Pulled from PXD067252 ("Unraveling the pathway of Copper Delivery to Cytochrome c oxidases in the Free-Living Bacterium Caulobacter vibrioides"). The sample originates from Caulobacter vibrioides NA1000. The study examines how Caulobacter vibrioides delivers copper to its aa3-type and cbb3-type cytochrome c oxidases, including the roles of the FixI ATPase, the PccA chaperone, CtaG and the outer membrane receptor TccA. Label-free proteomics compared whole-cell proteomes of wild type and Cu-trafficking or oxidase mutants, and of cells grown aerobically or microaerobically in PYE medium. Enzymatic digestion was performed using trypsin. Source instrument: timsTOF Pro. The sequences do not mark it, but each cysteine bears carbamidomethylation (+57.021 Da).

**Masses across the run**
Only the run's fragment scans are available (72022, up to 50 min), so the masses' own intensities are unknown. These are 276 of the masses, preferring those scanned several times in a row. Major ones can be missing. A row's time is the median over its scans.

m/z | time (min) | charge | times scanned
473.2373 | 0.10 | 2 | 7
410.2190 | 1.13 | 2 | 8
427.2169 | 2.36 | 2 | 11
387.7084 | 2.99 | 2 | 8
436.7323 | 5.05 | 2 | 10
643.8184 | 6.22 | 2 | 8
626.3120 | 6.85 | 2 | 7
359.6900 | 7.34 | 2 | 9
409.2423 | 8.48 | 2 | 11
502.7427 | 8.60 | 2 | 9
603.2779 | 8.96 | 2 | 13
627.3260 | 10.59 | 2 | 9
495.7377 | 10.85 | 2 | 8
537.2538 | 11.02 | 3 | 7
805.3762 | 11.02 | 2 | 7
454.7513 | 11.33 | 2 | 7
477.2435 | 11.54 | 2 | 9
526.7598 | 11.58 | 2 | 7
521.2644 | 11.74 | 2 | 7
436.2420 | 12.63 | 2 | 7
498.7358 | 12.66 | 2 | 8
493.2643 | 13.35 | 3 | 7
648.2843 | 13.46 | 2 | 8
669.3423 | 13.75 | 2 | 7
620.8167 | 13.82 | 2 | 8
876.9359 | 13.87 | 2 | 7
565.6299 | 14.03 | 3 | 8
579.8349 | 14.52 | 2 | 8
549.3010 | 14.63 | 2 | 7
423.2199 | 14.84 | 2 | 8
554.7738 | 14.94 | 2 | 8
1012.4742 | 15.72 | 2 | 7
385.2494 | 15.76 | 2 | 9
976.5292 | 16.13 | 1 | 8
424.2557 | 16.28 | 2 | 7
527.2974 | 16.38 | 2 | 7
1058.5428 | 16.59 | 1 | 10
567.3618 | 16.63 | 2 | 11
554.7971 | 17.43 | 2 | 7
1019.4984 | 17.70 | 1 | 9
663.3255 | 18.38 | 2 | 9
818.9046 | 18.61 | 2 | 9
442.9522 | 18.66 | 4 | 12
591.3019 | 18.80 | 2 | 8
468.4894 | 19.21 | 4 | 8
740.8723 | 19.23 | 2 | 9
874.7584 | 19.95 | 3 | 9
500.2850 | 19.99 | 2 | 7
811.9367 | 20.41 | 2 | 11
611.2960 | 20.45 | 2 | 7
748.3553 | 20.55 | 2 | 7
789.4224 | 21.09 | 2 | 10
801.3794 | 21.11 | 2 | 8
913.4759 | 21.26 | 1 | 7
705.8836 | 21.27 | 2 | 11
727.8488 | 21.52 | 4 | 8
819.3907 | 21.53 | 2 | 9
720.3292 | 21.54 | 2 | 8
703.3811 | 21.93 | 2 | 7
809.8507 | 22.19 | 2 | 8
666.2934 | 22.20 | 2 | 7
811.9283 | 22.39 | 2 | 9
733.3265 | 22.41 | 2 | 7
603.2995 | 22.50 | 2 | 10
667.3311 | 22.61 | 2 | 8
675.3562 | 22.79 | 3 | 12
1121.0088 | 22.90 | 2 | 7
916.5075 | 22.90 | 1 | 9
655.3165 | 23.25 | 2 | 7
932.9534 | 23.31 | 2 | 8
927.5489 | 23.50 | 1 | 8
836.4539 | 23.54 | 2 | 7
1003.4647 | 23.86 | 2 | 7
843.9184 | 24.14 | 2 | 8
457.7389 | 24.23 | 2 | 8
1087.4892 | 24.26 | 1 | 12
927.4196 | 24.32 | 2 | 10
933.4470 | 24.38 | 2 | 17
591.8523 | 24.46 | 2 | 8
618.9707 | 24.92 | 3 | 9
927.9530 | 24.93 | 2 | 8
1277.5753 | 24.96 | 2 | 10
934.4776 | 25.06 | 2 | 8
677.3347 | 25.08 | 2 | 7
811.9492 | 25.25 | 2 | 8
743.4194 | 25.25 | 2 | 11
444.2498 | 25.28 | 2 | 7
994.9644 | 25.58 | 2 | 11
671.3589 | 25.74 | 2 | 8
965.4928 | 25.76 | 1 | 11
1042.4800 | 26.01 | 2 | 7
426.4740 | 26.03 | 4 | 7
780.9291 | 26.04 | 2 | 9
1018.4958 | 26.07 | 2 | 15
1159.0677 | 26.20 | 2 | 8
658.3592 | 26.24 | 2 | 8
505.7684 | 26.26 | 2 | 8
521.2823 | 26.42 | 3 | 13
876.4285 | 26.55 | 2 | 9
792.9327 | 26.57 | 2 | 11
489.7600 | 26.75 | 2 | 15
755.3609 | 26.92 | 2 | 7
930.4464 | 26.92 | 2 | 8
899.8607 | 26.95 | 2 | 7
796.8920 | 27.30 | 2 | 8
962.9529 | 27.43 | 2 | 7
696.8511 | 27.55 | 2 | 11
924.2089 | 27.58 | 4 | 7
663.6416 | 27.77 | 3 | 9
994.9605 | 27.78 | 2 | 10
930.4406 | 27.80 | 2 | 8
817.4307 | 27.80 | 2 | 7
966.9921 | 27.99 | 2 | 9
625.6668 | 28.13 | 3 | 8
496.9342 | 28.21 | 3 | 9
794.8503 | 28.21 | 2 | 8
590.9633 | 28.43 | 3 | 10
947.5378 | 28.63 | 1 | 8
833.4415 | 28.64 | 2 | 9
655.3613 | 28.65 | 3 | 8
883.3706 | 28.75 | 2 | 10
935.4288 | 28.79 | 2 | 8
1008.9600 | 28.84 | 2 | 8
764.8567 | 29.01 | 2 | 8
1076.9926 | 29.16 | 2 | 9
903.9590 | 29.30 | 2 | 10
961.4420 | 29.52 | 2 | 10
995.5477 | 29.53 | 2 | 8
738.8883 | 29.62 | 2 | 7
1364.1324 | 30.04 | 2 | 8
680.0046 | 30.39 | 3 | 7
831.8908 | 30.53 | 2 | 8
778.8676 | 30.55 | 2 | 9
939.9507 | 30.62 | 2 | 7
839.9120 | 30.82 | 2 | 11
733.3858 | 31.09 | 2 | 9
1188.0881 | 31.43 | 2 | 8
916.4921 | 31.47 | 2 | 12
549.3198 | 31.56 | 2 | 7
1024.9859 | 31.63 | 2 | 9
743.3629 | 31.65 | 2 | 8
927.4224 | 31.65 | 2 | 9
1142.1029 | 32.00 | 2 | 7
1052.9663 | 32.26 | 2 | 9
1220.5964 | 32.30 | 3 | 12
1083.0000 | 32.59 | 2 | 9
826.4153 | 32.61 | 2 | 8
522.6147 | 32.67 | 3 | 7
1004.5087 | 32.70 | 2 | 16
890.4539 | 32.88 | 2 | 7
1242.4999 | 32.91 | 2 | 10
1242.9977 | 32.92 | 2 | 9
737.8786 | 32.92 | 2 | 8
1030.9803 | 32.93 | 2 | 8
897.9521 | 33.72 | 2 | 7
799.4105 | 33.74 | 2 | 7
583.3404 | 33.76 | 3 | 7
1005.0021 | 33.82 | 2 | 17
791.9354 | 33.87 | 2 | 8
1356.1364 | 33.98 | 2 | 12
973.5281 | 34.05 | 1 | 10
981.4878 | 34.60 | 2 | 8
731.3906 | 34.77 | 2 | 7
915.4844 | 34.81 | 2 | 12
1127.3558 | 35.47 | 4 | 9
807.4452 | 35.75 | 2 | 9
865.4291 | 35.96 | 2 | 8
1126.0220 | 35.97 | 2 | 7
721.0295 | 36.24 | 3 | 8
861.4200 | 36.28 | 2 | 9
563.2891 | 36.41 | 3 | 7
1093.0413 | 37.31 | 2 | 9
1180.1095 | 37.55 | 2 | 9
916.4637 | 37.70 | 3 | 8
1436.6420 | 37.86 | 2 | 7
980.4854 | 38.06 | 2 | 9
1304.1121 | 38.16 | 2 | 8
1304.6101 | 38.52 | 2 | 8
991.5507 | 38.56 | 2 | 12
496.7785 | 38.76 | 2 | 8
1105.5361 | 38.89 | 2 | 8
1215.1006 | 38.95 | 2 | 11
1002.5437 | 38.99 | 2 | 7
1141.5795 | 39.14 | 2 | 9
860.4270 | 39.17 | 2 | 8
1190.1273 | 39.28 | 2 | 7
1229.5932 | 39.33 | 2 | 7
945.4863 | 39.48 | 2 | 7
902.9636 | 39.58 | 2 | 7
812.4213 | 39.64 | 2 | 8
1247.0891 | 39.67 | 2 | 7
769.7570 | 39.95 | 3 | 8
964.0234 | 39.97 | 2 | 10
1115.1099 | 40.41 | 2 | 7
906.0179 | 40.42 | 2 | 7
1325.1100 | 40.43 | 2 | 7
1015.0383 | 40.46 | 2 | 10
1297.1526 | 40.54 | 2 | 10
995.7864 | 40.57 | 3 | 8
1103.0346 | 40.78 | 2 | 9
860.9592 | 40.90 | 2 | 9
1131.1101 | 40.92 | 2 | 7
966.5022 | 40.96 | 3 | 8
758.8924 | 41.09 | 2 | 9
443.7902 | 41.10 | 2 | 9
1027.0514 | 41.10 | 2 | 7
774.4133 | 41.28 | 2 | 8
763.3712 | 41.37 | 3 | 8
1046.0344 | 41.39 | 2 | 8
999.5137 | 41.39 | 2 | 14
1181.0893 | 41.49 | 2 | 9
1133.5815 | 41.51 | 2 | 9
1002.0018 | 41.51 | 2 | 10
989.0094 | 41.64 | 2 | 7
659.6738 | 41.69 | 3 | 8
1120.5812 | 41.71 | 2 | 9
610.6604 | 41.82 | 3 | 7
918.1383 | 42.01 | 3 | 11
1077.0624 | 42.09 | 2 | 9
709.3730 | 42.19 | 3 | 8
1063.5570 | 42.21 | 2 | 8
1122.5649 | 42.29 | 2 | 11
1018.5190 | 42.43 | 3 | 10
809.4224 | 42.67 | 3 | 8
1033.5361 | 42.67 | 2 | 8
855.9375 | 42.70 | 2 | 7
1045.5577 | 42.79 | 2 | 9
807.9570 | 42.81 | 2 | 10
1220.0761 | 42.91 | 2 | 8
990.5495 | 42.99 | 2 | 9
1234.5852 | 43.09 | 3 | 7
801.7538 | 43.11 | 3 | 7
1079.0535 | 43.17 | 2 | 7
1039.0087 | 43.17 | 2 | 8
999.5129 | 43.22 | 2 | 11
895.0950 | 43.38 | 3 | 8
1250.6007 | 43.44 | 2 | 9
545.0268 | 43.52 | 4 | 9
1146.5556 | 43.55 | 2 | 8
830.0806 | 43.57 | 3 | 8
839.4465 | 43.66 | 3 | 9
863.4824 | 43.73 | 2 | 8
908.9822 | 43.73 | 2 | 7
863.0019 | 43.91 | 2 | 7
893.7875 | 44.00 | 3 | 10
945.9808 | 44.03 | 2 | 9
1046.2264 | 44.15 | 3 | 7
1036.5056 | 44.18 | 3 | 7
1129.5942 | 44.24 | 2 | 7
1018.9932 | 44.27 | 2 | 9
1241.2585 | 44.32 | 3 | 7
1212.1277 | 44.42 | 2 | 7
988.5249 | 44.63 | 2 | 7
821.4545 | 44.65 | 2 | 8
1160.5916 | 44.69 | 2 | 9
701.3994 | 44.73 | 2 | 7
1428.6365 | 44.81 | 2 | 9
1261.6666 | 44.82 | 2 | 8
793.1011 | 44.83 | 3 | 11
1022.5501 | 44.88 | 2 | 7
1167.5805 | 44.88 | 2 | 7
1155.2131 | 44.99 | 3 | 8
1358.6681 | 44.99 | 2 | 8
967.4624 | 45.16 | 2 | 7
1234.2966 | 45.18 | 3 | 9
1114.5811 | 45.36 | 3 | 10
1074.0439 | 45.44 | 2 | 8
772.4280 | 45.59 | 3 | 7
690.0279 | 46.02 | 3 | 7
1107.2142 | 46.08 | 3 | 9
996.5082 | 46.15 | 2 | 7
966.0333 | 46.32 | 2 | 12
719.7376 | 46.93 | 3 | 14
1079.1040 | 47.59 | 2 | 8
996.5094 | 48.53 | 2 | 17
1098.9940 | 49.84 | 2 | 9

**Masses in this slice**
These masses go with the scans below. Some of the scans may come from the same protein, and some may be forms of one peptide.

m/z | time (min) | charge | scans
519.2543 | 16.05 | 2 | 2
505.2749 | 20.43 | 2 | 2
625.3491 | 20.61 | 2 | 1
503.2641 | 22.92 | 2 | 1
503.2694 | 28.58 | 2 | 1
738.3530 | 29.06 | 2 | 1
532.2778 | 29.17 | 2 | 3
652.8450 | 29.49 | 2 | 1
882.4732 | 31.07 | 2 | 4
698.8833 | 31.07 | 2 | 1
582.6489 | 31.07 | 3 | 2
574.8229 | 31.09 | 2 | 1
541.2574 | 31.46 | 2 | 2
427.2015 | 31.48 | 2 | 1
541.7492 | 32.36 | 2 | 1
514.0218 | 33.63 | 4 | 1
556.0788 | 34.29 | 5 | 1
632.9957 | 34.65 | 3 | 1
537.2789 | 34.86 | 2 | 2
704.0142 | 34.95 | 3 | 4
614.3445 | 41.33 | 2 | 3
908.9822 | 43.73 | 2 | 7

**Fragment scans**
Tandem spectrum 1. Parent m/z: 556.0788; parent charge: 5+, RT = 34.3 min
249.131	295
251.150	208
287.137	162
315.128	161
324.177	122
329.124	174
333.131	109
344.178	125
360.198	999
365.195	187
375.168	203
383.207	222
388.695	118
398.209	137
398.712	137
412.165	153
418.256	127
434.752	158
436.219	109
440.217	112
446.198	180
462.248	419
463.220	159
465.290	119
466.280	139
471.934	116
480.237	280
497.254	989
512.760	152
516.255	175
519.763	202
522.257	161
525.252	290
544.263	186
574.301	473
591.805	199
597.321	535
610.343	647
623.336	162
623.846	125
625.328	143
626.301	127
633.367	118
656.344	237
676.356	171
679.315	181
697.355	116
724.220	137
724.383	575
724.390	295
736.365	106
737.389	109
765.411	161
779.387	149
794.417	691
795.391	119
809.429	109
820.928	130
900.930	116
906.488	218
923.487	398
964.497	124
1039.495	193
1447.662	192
Matched peaks: y3 = 360.198, y4 = 497.254, y4^2+ = 249.131, y5 = 610.343, y6 = 724.383, y7^2+ = 398.209, y9 = 923.487, y9^2+ = 462.248, y10^2+ = 519.763, y4-17 = 480.237, int AN(+0.98)GA = 315.128, int PAC = 329.124, int NLH = 365.195, int CTL = 375.168, int PACTLL = 656.344, y7^2+ isotope = 398.712
Candidate: MAGKPACTLLHLGPGYAN(+0.98)GAANLHNAR [75%]
Source protein: Acetolactate synthase (CCNA_00397, A0A0H3C5S6), if the peptide is right

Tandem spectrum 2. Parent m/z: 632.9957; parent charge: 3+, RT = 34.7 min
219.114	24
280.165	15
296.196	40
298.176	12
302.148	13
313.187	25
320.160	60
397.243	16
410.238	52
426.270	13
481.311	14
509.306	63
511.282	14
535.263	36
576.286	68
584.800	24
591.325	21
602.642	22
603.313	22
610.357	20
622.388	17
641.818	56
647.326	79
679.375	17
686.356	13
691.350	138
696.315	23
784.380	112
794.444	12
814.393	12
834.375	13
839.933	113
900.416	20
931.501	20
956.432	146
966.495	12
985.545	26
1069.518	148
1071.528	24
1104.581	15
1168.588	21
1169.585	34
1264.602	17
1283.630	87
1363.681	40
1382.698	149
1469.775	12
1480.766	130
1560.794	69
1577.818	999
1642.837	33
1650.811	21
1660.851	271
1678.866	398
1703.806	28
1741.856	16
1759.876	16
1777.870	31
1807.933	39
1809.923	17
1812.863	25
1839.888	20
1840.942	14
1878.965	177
Matched peaks: y4 = 576.286, y5 = 647.326, y6 = 784.380, y8 = 956.432, y9 = 1069.518, y9^2+ = 535.263, y10 = 1168.588, y10^2+ = 584.800, y11^2+ = 641.818, y12^2+ = 691.350, y13 = 1480.766, y14 = 1577.818, y15 = 1678.866, y15^2+ = 839.933, b2 = 219.114, b3 = 320.160, y12-18 = 1363.681, y14-17 = 1560.794, y15-18 = 1660.851, y16-18 = 1807.933, b3-18 = 302.148, int TPV-18 = 280.165, int PVV = 296.196, int TPV = 298.176, int VVN = 313.187, int TPVV = 397.243, int PVVN = 410.238, int VNVI = 426.270, int PVVNV = 509.306, int PVVNVI = 622.388
Candidate: AFTPVVNVIGDHATYHR [99%]
Source protein: Acetolactate synthase (CCNA_00397, A0A0H3C5S6)

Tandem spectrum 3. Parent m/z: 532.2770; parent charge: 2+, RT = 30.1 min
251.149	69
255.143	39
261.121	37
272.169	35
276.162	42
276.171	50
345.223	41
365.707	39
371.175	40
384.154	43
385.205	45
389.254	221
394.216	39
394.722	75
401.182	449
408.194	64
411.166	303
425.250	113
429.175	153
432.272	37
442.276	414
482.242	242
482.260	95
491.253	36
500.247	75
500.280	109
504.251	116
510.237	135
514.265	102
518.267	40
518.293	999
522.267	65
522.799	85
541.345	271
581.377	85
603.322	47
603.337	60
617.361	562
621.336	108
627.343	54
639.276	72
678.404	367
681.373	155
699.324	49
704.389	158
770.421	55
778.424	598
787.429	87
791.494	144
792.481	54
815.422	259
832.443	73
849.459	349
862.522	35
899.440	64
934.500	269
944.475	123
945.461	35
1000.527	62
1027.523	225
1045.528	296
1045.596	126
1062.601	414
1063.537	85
Matched peaks: y2 = 276.162, y3 = 389.254, y4 = 518.293, y5 = 617.361, y6 = 704.389, y7 = 787.429, y7^2+ = 394.216, y8 = 934.500, y4-18 = 500.280, b4-18 = 429.175, precursor = 1063.537
Candidate: EFT(-18.01)SVELTR [85%]
Source protein: Glutamyl-tRNA(Gln) amidotransferase subunit A (gatA, B8GZJ5)

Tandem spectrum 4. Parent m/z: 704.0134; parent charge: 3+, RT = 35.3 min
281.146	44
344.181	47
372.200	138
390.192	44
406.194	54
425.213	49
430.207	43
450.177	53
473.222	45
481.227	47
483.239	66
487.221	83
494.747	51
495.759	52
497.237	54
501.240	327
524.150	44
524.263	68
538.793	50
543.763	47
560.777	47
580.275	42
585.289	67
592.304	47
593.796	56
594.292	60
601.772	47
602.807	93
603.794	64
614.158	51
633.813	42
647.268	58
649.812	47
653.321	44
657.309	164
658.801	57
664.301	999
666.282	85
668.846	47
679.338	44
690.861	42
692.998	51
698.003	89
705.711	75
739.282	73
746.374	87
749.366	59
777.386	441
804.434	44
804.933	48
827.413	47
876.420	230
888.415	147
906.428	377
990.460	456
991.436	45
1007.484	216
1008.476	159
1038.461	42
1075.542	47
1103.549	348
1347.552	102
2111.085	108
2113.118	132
Matched peaks: y3 = 372.200, y4 = 501.240, y5 = 664.301, y6 = 777.386, y7 = 906.428, y8 = 1007.484, y9^2+ = 560.777, y11^2+ = 653.321, b8 = 876.420, b9 = 990.460, b10 = 1103.549, b11^2+ = 602.807, y4-18 = 483.239, y5-17 = 647.268, y7-18 = 888.415, b8-17^2+ = 430.207, b9-17^2+ = 487.221, b10-17^2+ = 543.763, b11-18^2+ = 593.796, b11-17^2+ = 594.292, b12-17^2+ = 658.801, precursor-18^3+ = 698.003, int LTE = 344.181, int EIY = 406.194
Candidate: YGLREEGANLTEIYENT(-18.01)R [85%]
Source protein: Glutamyl-tRNA(Gln) amidotransferase subunit A (gatA, B8GZJ5)

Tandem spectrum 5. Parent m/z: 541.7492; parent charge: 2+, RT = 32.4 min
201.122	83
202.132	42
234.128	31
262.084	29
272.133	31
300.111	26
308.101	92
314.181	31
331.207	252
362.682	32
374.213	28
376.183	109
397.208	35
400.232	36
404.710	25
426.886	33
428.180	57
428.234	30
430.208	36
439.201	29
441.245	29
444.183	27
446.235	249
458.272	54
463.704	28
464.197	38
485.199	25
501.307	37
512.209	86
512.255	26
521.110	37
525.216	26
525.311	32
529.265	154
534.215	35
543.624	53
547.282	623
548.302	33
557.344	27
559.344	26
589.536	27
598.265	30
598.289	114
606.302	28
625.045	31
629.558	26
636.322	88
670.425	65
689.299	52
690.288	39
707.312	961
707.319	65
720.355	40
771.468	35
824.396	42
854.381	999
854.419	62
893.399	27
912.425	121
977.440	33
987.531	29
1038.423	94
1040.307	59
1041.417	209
Matched peaks: y3 = 331.207, y4 = 446.235, y5 = 547.282, y6 = 707.312, y7 = 854.381, b3 = 376.183, y3-17 = 314.181, y6-18 = 689.299, y6-17 = 690.288, a2 = 201.122, int CT = 262.084
Candidate: DLFCTN(+0.98)GVR [99%]
Source protein: Glutamyl-tRNA(Gln) amidotransferase subunit A (gatA, B8GZJ5)

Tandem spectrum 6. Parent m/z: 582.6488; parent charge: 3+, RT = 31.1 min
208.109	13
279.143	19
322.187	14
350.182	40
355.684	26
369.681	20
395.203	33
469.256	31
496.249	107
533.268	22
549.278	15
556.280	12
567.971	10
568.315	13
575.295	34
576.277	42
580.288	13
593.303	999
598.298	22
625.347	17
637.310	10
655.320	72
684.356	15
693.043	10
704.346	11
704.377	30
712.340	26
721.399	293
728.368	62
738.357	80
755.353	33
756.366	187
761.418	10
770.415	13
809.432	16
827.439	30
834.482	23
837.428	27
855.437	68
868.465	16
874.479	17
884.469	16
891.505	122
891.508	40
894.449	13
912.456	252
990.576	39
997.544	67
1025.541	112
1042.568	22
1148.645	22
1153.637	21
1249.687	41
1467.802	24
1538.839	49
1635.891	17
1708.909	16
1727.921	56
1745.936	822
Matched peaks: none
Candidate: unassigned

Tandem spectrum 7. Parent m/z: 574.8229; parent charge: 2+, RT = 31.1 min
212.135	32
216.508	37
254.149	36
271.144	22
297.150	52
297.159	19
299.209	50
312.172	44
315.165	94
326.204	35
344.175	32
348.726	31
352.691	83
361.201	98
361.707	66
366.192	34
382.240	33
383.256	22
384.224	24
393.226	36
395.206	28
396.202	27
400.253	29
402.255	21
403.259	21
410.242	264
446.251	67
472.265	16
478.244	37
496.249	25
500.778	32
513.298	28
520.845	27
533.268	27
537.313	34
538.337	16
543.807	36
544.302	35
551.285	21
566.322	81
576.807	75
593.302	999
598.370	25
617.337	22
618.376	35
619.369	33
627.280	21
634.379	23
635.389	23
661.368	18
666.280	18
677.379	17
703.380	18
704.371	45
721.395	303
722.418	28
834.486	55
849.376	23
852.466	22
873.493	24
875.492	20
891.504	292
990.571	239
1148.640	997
Matched peaks: y3 = 395.206, y4 = 496.249, y5 = 593.302, y5^2+ = 297.159, y6 = 721.395, y6^2+ = 361.201, y7 = 834.486, y8 = 891.504, y8^2+ = 446.251, y9 = 990.571, b4 = 315.165, y4-18 = 478.244, y6-18 = 703.380, y6-17 = 704.371, y6-17^2+ = 352.691, y8-18 = 873.493, y10-18^2+ = 537.313, b5-18 = 410.242, b6-18 = 538.337, b7-18 = 635.389, precursor = 1148.640, int GIK = 299.209
Candidate: GTVGIKPTYGR [99%]
Source protein: Glutamyl-tRNA(Gln) amidotransferase subunit A (gatA, B8GZJ5)

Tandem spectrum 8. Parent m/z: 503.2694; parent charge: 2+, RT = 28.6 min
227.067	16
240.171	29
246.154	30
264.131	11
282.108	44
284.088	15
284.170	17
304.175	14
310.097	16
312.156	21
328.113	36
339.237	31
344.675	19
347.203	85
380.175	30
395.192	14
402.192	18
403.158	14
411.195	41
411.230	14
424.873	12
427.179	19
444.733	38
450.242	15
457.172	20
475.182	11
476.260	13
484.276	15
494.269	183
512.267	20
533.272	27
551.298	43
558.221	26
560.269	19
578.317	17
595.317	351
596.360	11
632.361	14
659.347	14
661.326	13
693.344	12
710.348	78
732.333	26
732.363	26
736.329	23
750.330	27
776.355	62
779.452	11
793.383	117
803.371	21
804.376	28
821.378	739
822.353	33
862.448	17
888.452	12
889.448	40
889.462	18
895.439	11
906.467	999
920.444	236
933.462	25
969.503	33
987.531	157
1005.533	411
Matched peaks: y2 = 246.154, y3 = 347.203, y4 = 494.269, y5 = 595.317, y6 = 710.348, y7 = 793.383, y8 = 906.467, b4 = 411.230, b5 = 512.267, b6 = 659.347, y4-18 = 476.260, y7-17 = 776.355, y8-18 = 888.452, y8-17 = 889.448, y8-18^2+ = 444.733, a5 = 484.276, precursor = 1005.533, int LT(-18.01)D = 312.156
Candidate: VLT(-18.01)DTFTAR [90%]
Source protein: Acetolactate synthase (CCNA_00397, A0A0H3C5S6)

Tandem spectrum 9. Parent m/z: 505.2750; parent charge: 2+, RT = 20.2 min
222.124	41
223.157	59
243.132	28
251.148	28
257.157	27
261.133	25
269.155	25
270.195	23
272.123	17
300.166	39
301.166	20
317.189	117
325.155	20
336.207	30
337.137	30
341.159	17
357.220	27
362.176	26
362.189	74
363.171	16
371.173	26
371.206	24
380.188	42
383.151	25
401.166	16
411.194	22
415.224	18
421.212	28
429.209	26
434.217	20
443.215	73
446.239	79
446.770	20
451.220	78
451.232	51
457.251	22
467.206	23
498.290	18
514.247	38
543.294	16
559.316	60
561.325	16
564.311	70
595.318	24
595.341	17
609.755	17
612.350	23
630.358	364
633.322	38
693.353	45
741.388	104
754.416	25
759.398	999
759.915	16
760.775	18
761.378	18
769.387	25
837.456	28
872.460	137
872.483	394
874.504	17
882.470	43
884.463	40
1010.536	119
Matched peaks: y3 = 317.189, y4 = 446.239, y5 = 559.316, y6 = 630.358, y7 = 759.398, y8 = 872.483, b2 = 251.148, b3 = 380.188, b4 = 451.232, b5 = 564.311, b6 = 693.353, y3-17 = 300.166, y4-17 = 429.209, y6-18 = 612.350, y7-18 = 741.388, b3-18 = 362.176, a2 = 223.157, int IE = 243.132, int EAA = 272.123, int EAIE = 443.215
Candidate: HIEAIEAAR [99%]
Source protein: Glutamyl-tRNA(Gln) amidotransferase subunit A (gatA, B8GZJ5)

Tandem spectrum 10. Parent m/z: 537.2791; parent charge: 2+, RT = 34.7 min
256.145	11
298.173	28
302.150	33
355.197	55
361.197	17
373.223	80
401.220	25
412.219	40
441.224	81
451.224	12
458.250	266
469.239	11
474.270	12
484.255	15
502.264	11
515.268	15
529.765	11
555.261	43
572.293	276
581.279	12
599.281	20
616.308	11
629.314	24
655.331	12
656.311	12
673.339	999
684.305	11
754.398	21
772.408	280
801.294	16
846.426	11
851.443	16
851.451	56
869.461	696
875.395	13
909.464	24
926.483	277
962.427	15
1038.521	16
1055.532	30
Matched peaks: y2 = 361.197, y3 = 458.250, y4 = 572.293, y5 = 673.339, y6 = 772.408, y7 = 869.461, y8 = 926.483, b3 = 302.150, b4 = 401.220, b5 = 502.264, b6 = 616.308, y3-17 = 441.224, y4-17 = 555.261, y5-18 = 655.331, y5-17 = 656.311, y6-18 = 754.398, y7-18 = 851.451, y8-17 = 909.464, b5-18 = 484.255, b6-17 = 599.281, a4 = 373.223, a5 = 474.270, int PVT = 298.173, int GPVT = 355.197, int PVTN = 412.219
Candidate: FGPVTNPWR [99%]
Source protein: Glutamyl-tRNA(Gln) amidotransferase subunit A (gatA, B8GZJ5)

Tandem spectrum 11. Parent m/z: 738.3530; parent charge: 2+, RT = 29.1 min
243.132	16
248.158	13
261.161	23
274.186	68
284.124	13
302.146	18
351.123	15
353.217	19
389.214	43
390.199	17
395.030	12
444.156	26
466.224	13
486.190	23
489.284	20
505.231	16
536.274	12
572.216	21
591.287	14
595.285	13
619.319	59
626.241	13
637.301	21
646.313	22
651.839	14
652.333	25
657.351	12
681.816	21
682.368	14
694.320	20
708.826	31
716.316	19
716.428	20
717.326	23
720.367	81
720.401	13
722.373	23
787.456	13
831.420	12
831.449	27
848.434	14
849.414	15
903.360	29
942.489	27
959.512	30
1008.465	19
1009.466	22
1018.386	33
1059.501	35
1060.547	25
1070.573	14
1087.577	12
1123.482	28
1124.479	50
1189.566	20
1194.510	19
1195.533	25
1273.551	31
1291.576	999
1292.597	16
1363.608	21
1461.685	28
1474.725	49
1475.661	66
Matched peaks: y2 = 274.186, y3 = 389.214, y5 = 619.319, y6 = 720.367, y7 = 848.434, y8 = 1008.465, y9 = 1123.482, y10 = 1194.510, y11 = 1291.576, y12^2+ = 681.816, b4 = 353.217, y11-18 = 1273.551, int PAD = 284.124, int PADC = 444.156, y8 isotope = 1009.466
Candidate: LAPADCQTMVDVR [99%]
Source protein: chorismate mutase (CCNA_01173, A0A0H3C6N4)
Apparently also in the isolation window: FLEQQNQVLETK/2 at m/z 738.89, with y2 = 248.158, b2 = 261.161, b3 = 390.199, b5 = 646.313, y7 = 831.449, y8 = 959.512, y9 = 1087.577

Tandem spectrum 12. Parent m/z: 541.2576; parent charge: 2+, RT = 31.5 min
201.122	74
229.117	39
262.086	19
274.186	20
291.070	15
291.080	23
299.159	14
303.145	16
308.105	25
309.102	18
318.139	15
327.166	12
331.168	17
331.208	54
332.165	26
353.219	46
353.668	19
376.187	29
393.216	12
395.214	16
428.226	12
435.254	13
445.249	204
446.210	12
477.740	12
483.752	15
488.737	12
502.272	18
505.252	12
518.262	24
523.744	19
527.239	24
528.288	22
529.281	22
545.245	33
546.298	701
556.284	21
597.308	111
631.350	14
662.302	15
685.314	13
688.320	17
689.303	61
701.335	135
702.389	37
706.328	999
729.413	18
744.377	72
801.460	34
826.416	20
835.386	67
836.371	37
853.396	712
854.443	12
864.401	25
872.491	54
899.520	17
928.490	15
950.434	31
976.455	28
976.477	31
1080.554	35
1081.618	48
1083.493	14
Relative to scan 5, this peptide measures about 0.98 Da lighter. The peaks in common include that scan's b3 and y3. Shifted by that mass: scan 5's y4 to 445.249, y5 to 546.298, y6 to 706.328, y7 to 853.396.
Matched peaks: y2 = 274.186, y3 = 331.208, y4 = 445.249, y5 = 546.298, y6 = 706.328, y6^2+ = 353.668, y7 = 853.396, b2 = 229.117, b3 = 376.187, y4-17 = 428.226, y5-18 = 528.288, y6-18 = 688.320, y6-17 = 689.303, y7-18 = 835.386, y7-17 = 836.371, a2 = 201.122, int CT = 262.086, int FC = 308.105
Candidate: DLFCTNGVR [99%]
Source protein: Glutamyl-tRNA(Gln) amidotransferase subunit A (gatA, B8GZJ5)

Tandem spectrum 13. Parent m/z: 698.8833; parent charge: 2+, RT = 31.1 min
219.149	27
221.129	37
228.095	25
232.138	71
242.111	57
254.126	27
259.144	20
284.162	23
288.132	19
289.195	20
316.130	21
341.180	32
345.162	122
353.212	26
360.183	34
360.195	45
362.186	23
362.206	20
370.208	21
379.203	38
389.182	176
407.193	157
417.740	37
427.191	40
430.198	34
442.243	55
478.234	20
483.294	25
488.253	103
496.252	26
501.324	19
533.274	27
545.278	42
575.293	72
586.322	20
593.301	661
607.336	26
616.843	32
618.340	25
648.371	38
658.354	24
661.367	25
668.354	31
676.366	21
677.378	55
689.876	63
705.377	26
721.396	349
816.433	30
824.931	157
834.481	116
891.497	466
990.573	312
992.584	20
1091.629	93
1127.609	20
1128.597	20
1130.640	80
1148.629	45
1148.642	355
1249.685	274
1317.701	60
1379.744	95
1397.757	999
Compared with scan 7, the neutral mass is about 248.12 Da heavier. Shared peaks include that scan's y4, y5, y6, y7, y8 and y9.
Matched peaks: y2 = 232.138, y4 = 496.252, y5 = 593.301, y6 = 721.396, y7 = 834.481, y7^2+ = 417.740, y8 = 891.497, y9 = 990.573, y10 = 1091.629, y11 = 1148.642, y12 = 1249.685, b4 = 407.193, b7 = 676.366, y4-18 = 478.234, y5-18 = 575.293, y11-18 = 1130.640, y12-17^2+ = 616.843, b3-18 = 288.132, b4-18 = 389.182, b5-18 = 488.253, b6-18 = 545.278, b7-18 = 658.354, a2 = 221.129, a7 = 648.371, precursor-18^2+ = 689.876
Candidate: FTGTVGIKPTYGR [99%]
Source protein: Glutamyl-tRNA(Gln) amidotransferase subunit A (gatA, B8GZJ5)

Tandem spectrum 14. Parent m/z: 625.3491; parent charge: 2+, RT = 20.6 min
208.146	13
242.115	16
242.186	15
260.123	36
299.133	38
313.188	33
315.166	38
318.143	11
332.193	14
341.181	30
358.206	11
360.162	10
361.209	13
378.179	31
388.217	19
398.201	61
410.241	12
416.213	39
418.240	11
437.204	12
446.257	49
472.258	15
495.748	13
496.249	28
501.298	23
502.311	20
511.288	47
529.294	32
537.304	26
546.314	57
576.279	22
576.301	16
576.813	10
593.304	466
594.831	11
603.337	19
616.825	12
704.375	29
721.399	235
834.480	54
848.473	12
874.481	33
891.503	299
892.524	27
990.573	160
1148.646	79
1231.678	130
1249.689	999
Compared with scan 7, this peptide measures about 101.05 Da heavier. Recurring here: scan 7's y4, y5, y6, y6^2+, y7, y8, y8^2+ and y9. Moved by the same mass: that scan's b4 to 416.213 (b5 here).
Matched peaks: y4 = 496.249, y5 = 593.304, y6 = 721.399, y6^2+ = 361.209, y7 = 834.480, y8 = 891.503, y8^2+ = 446.257, y9 = 990.573, y10^2+ = 546.314, y11 = 1148.646, b3 = 260.123, b5 = 416.213, b6 = 529.294, y3-17 = 378.179, y5-17 = 576.279, y6-17 = 704.375, y8-17 = 874.481, y10-18^2+ = 537.304, b3-18 = 242.115, b4-18 = 341.181, b5-18 = 398.201, b6-18 = 511.288, a5 = 388.217, precursor = 1249.689, int IK = 242.186, int GTVG = 315.166
Candidate: TGTVGIKPTYGR [99%]
Source protein: Glutamyl-tRNA(Gln) amidotransferase subunit A (gatA, B8GZJ5)

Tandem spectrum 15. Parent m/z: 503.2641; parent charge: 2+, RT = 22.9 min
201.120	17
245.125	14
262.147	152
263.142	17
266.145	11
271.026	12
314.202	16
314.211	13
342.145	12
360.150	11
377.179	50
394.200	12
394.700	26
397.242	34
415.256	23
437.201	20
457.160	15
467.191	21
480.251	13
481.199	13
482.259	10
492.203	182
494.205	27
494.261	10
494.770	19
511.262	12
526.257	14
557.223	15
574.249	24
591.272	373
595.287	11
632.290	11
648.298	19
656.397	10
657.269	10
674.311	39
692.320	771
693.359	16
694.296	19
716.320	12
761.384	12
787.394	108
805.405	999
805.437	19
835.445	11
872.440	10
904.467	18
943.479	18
Matched peaks: y2 = 262.147, y3 = 377.179, y4 = 492.203, y5 = 591.272, y6 = 692.320, y7 = 805.405, y8 = 904.467, b2 = 201.120, b3 = 314.211, b4 = 415.256, y2-17 = 245.125, y3-17 = 360.150, y5-17 = 574.249, y6-18 = 674.311, y7-18 = 787.394, y7-18^2+ = 394.200, y7-17^2+ = 394.700, b4-18 = 397.242, precursor-18^2+ = 494.261
Candidate: TVLTVDDSR [99%]
Source protein: Chemotaxis receiver domain protein cheYI (cheYI, A0A0H3C4N9)

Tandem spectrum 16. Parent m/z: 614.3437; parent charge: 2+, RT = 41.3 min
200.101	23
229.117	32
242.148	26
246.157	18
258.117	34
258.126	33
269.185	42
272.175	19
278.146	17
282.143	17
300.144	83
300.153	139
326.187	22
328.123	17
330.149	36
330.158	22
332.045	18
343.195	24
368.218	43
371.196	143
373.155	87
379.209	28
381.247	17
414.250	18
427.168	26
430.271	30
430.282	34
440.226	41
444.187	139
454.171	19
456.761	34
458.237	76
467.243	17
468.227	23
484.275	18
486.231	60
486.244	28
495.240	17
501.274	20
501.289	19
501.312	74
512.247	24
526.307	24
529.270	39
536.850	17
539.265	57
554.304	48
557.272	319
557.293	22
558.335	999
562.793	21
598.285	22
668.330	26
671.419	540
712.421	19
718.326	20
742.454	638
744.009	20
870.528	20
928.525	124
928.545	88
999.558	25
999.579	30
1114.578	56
Matched peaks: y2 = 246.157, y4 = 430.282, y5 = 501.312, y6 = 558.335, y7 = 671.419, y8 = 742.454, y9 = 928.545, y10 = 999.579, y11 = 1114.578, b2 = 229.117, b3 = 300.153, b4 = 486.231, b5 = 557.272, b3-18 = 282.143, b4-18 = 468.227, b5-18 = 539.265, a4 = 458.237, int GAA = 200.101, int AIG = 242.148, int DAWA = 444.187
Candidate: LDAWAIGAAIAR [99%]
Source protein: Acetolactate synthase (CCNA_00397, A0A0H3C5S6)

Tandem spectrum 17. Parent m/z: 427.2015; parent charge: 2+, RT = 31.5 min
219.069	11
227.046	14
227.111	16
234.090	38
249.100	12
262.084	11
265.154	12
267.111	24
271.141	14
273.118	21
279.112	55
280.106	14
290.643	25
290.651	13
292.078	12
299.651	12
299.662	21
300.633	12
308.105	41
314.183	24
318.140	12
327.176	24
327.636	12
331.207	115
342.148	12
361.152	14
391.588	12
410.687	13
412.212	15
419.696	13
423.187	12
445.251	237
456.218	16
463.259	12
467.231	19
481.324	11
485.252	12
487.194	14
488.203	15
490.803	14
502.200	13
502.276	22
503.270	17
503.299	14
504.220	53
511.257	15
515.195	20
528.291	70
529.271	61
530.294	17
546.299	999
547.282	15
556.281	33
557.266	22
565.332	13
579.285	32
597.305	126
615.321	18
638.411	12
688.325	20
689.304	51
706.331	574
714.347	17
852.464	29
Against scan 12, this peptide measures about 228.11 Da lighter. Shared peaks include scan 12's y3, y4, y5 and y6.
Matched peaks: y3 = 331.207, y4 = 445.251, y5 = 546.299, y6 = 706.331, b2 = 308.105, y3-17 = 314.183, y5-18 = 528.291, y5-17 = 529.271, y6-18 = 688.325, y6-17 = 689.304, a2 = 280.106, int CT-28 = 234.090, int CT = 262.084, int NGV = 271.141, int TNG = 273.118
Candidate: FCTNGVR [98%]
Source protein: Glutamyl-tRNA(Gln) amidotransferase subunit A (gatA, B8GZJ5)

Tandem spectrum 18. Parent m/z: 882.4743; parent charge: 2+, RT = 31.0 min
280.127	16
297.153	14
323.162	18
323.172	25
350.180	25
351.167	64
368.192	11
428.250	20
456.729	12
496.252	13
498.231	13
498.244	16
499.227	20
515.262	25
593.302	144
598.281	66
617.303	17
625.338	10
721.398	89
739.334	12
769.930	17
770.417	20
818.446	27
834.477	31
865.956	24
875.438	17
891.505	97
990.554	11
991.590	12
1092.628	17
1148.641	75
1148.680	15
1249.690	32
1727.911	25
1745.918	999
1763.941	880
Against scan 13, the neutral mass is about 367.18 Da heavier. Recurring here: that scan's y4, y5, y6, y7, y8, y9, y11 and y12.
Matched peaks: y4 = 496.252, y5 = 593.302, y6 = 721.398, y7 = 834.477, y8 = 891.505, y9 = 990.554, y11 = 1148.641, y12 = 1249.690, y12^2+ = 625.338, y15^2+ = 769.930, y16^2+ = 818.446, b3 = 297.153, b4 = 368.192, b5 = 515.262, b3-17 = 280.127, b4-18 = 350.180, b4-17 = 351.167, b5-17 = 498.231, precursor = 1763.941
Candidate: QPAAFTGTVGIKPTYGR [99%]
Source protein: Glutamyl-tRNA(Gln) amidotransferase subunit A (gatA, B8GZJ5)

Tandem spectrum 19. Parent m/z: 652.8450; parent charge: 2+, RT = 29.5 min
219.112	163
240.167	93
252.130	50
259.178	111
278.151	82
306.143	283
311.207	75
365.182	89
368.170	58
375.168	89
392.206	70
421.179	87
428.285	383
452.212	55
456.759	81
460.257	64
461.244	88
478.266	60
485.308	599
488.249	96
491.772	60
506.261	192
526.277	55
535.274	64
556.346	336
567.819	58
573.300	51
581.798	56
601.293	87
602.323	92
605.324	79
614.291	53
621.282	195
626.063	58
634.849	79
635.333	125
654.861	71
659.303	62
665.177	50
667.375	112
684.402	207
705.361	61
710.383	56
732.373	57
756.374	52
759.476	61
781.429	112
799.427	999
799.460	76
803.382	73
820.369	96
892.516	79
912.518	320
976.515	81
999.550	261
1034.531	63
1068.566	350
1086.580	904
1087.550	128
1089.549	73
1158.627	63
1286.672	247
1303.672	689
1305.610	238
Matched peaks: y4 = 428.285, y5 = 485.308, y6 = 556.346, y7 = 684.402, y8 = 799.427, y9 = 912.518, y9^2+ = 456.759, y10 = 999.550, y11 = 1086.580, b2 = 219.112, b3 = 306.143, b5 = 506.261, b6 = 621.282, b8 = 820.369, b11 = 1087.550, y7-17 = 667.375, y8-18 = 781.429, y10-17^2+ = 491.772, y11-18 = 1068.566, y11-17^2+ = 535.274, b4-18 = 375.168, b5-18 = 488.249, a3 = 278.151, a5 = 478.266
Candidate: FASSLDQAGPIAK [99%]
Source protein: Glutamyl-tRNA(Gln) amidotransferase subunit A (gatA, B8GZJ5)

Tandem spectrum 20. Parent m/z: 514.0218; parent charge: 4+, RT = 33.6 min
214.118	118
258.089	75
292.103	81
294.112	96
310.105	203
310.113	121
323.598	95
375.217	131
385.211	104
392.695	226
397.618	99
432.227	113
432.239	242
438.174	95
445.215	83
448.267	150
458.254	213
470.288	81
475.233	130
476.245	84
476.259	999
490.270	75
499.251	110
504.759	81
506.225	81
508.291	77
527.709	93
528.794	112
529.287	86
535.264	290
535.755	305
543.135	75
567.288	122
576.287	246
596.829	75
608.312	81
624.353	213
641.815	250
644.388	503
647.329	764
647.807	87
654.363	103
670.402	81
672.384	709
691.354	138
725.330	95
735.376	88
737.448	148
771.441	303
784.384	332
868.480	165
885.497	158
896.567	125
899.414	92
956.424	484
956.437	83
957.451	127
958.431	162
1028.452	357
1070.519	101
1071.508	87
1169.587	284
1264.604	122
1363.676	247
Relative to scan 2, this peptide measures about 156.09 Da heavier. Recurring here: scan 2's y4, y5, y6, y8, y9^2+, y11^2+ and y12^2+. Moved by the same mass: that scan's b2 to 375.217 (b3 here), b3 to 476.259 (b4 here).
Matched peaks: y3 = 475.233, y4 = 576.287, y5 = 647.329, y6 = 784.384, y6^2+ = 392.695, y7 = 899.414, y8 = 956.437, y9^2+ = 535.264, y11^2+ = 641.815, y12^2+ = 691.354, b3 = 375.217, b4 = 476.259, b6 = 672.384, b7 = 771.441, b8 = 885.497, y11-18 = 1264.604, y12-18 = 1363.676, b4-18 = 458.254, b6-18 = 654.363, b8-17 = 868.480, a4 = 448.267, a6 = 644.388, int VN = 214.118, int GDH = 310.113, int VIGD = 385.211
Candidate: RAFTPVVNVIGDHATYHR [99%]
Source protein: Acetolactate synthase (CCNA_00397, A0A0H3C5S6)

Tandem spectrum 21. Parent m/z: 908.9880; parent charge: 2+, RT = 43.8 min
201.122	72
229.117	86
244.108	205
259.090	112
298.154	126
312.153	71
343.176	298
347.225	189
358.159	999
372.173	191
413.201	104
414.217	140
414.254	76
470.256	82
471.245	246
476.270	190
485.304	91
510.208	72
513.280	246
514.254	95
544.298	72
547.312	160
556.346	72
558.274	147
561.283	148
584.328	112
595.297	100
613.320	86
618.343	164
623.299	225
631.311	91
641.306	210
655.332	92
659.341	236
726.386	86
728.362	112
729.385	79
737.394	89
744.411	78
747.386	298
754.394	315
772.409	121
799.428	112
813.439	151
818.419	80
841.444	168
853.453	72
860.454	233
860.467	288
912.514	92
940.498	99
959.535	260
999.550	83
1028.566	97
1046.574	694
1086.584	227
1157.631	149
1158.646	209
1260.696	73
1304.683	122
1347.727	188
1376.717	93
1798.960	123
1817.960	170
Compared with scan 19, the neutral mass is about 512.29 Da heavier. Recurring here: scan 19's y5, y6, y8, y9, y10 and y11. Shifted by that mass: that scan's b3 to 818.419 (b8 here).
Matched peaks: y5 = 485.304, y6 = 556.346, y8 = 799.428, y9 = 912.514, y10 = 999.550, y11 = 1086.584, y12 = 1157.631, y13 = 1304.683, b2 = 244.108, b3 = 343.176, b5 = 513.280, b8 = 818.419, y2-17 = 201.122, y15-17^2+ = 729.385
Candidate: WGVVAFASSLDQAGPIAK [98%]
Source protein: Glutamyl-tRNA(Gln) amidotransferase subunit A (gatA, B8GZJ5)

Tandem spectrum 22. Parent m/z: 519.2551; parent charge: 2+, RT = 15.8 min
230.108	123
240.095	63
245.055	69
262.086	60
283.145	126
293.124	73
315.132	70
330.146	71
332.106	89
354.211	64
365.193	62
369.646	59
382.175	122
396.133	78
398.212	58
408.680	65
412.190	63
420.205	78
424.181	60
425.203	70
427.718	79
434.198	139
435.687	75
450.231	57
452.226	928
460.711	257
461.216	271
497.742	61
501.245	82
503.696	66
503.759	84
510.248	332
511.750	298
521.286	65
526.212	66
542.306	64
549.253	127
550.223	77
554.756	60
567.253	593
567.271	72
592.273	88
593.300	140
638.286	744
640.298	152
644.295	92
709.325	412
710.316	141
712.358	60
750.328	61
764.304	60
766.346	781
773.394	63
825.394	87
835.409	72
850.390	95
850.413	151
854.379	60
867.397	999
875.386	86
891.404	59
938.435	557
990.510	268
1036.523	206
Matched peaks: y4 = 452.226, y5 = 567.253, y6 = 638.286, y7 = 709.325, y8 = 766.346, y9 = 867.397, y9^2+ = 434.198, y10 = 938.435, y5-17 = 550.223, y9-18^2+ = 425.203, y10-18^2+ = 460.711, precursor-18^2+ = 510.248, int GAAD = 315.132, y10-18^2+ isotope = 461.216
Candidate: VATGAADGYGR [99%]
Source protein: Acetolactate synthase (CCNA_00397, A0A0H3C5S6)

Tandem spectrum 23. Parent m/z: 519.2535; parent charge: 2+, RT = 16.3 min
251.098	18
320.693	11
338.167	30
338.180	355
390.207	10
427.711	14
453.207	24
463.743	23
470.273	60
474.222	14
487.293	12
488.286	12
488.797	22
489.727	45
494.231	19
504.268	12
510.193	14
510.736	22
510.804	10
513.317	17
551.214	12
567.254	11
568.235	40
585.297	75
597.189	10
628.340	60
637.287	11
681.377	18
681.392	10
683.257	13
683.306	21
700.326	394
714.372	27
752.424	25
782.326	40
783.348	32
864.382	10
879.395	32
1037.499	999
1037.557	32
Matched peaks: y2 = 338.180, y3 = 453.207, y4 = 568.235, y5 = 683.257, y6 = 782.326, b4 = 470.273, b5 = 585.297, b6 = 700.326, y4-17 = 551.214, b6-17 = 683.306, precursor-17^2+ = 510.736, precursor = 1037.499
Candidate: VRVDDDYR [99%]
Source protein: Chemotaxis receiver domain protein cheYI (cheYI, A0A0H3C4N9)

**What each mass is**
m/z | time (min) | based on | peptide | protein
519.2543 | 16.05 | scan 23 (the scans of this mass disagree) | VRVDDDYR | cheYI
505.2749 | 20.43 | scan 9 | HIEAIEAAR | gatA
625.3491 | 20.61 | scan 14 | TGTVGIKPTYGR | gatA
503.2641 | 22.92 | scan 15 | TVLTVDDSR | cheYI
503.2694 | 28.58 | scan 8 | VLT(-18.01)DTFTAR | Acetolactate synthase (A0A0H3C5S6)
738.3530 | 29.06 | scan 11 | LAPADCQTMVDVR | chorismate mutase (A0A0H3C6N4)
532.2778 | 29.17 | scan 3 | EFT(-18.01)SVELTR | gatA
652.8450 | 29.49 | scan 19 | FASSLDQAGPIAK | gatA
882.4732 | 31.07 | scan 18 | QPAAFTGTVGIKPTYGR | gatA
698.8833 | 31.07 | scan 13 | FTGTVGIKPTYGR | gatA
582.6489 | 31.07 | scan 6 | unknown | -
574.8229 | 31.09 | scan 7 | GTVGIKPTYGR | gatA
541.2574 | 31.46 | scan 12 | DLFCTNGVR | gatA
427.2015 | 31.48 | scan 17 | FCTNGVR | gatA
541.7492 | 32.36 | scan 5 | DLFCTN(+0.98)GVR | gatA
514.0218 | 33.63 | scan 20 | RAFTPVVNVIGDHATYHR | Acetolactate synthase (A0A0H3C5S6)
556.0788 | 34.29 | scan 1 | MAGKPACTLLHLGPGYAN(+0.98)GAANLHNAR (uncertain) | Acetolactate synthase (A0A0H3C5S6), if the peptide is right
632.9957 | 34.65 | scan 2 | AFTPVVNVIGDHATYHR | Acetolactate synthase (A0A0H3C5S6)
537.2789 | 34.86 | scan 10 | FGPVTNPWR | gatA
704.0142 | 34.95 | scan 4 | YGLREEGANLTEIYENT(-18.01)R | gatA
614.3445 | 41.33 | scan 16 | LDAWAIGAAIAR | Acetolactate synthase (A0A0H3C5S6)
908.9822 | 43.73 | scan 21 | WGVVAFASSLDQAGPIAK | gatA

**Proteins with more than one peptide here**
- Scans 2, 8, 16, 20 and 22: 5 peptides of Acetolactate synthase (CCNA_00397, A0A0H3C5S6). These scans cover residues 50-60, 88-105, 227-235 and 335-346 of its 512 residues. Scan 1 may belong here too.
- Scans 3, 4, 5, 7, 9, 10, 12, 13, 14, 17, 18, 19 and 21: 12 peptides of Glutamyl-tRNA(Gln) amidotransferase subunit A (gatA, B8GZJ5). These scans cover residues 19-27, 29-37, 78-86, 136-144, 184-200, 204-221 and 332-349 of its 489 residues.
- Scans 15 and 23: 2 peptides of Chemotaxis receiver domain protein cheYI (cheYI, A0A0H3C4N9). These scans cover residues 4-12 and 68-75 of its 121 residues.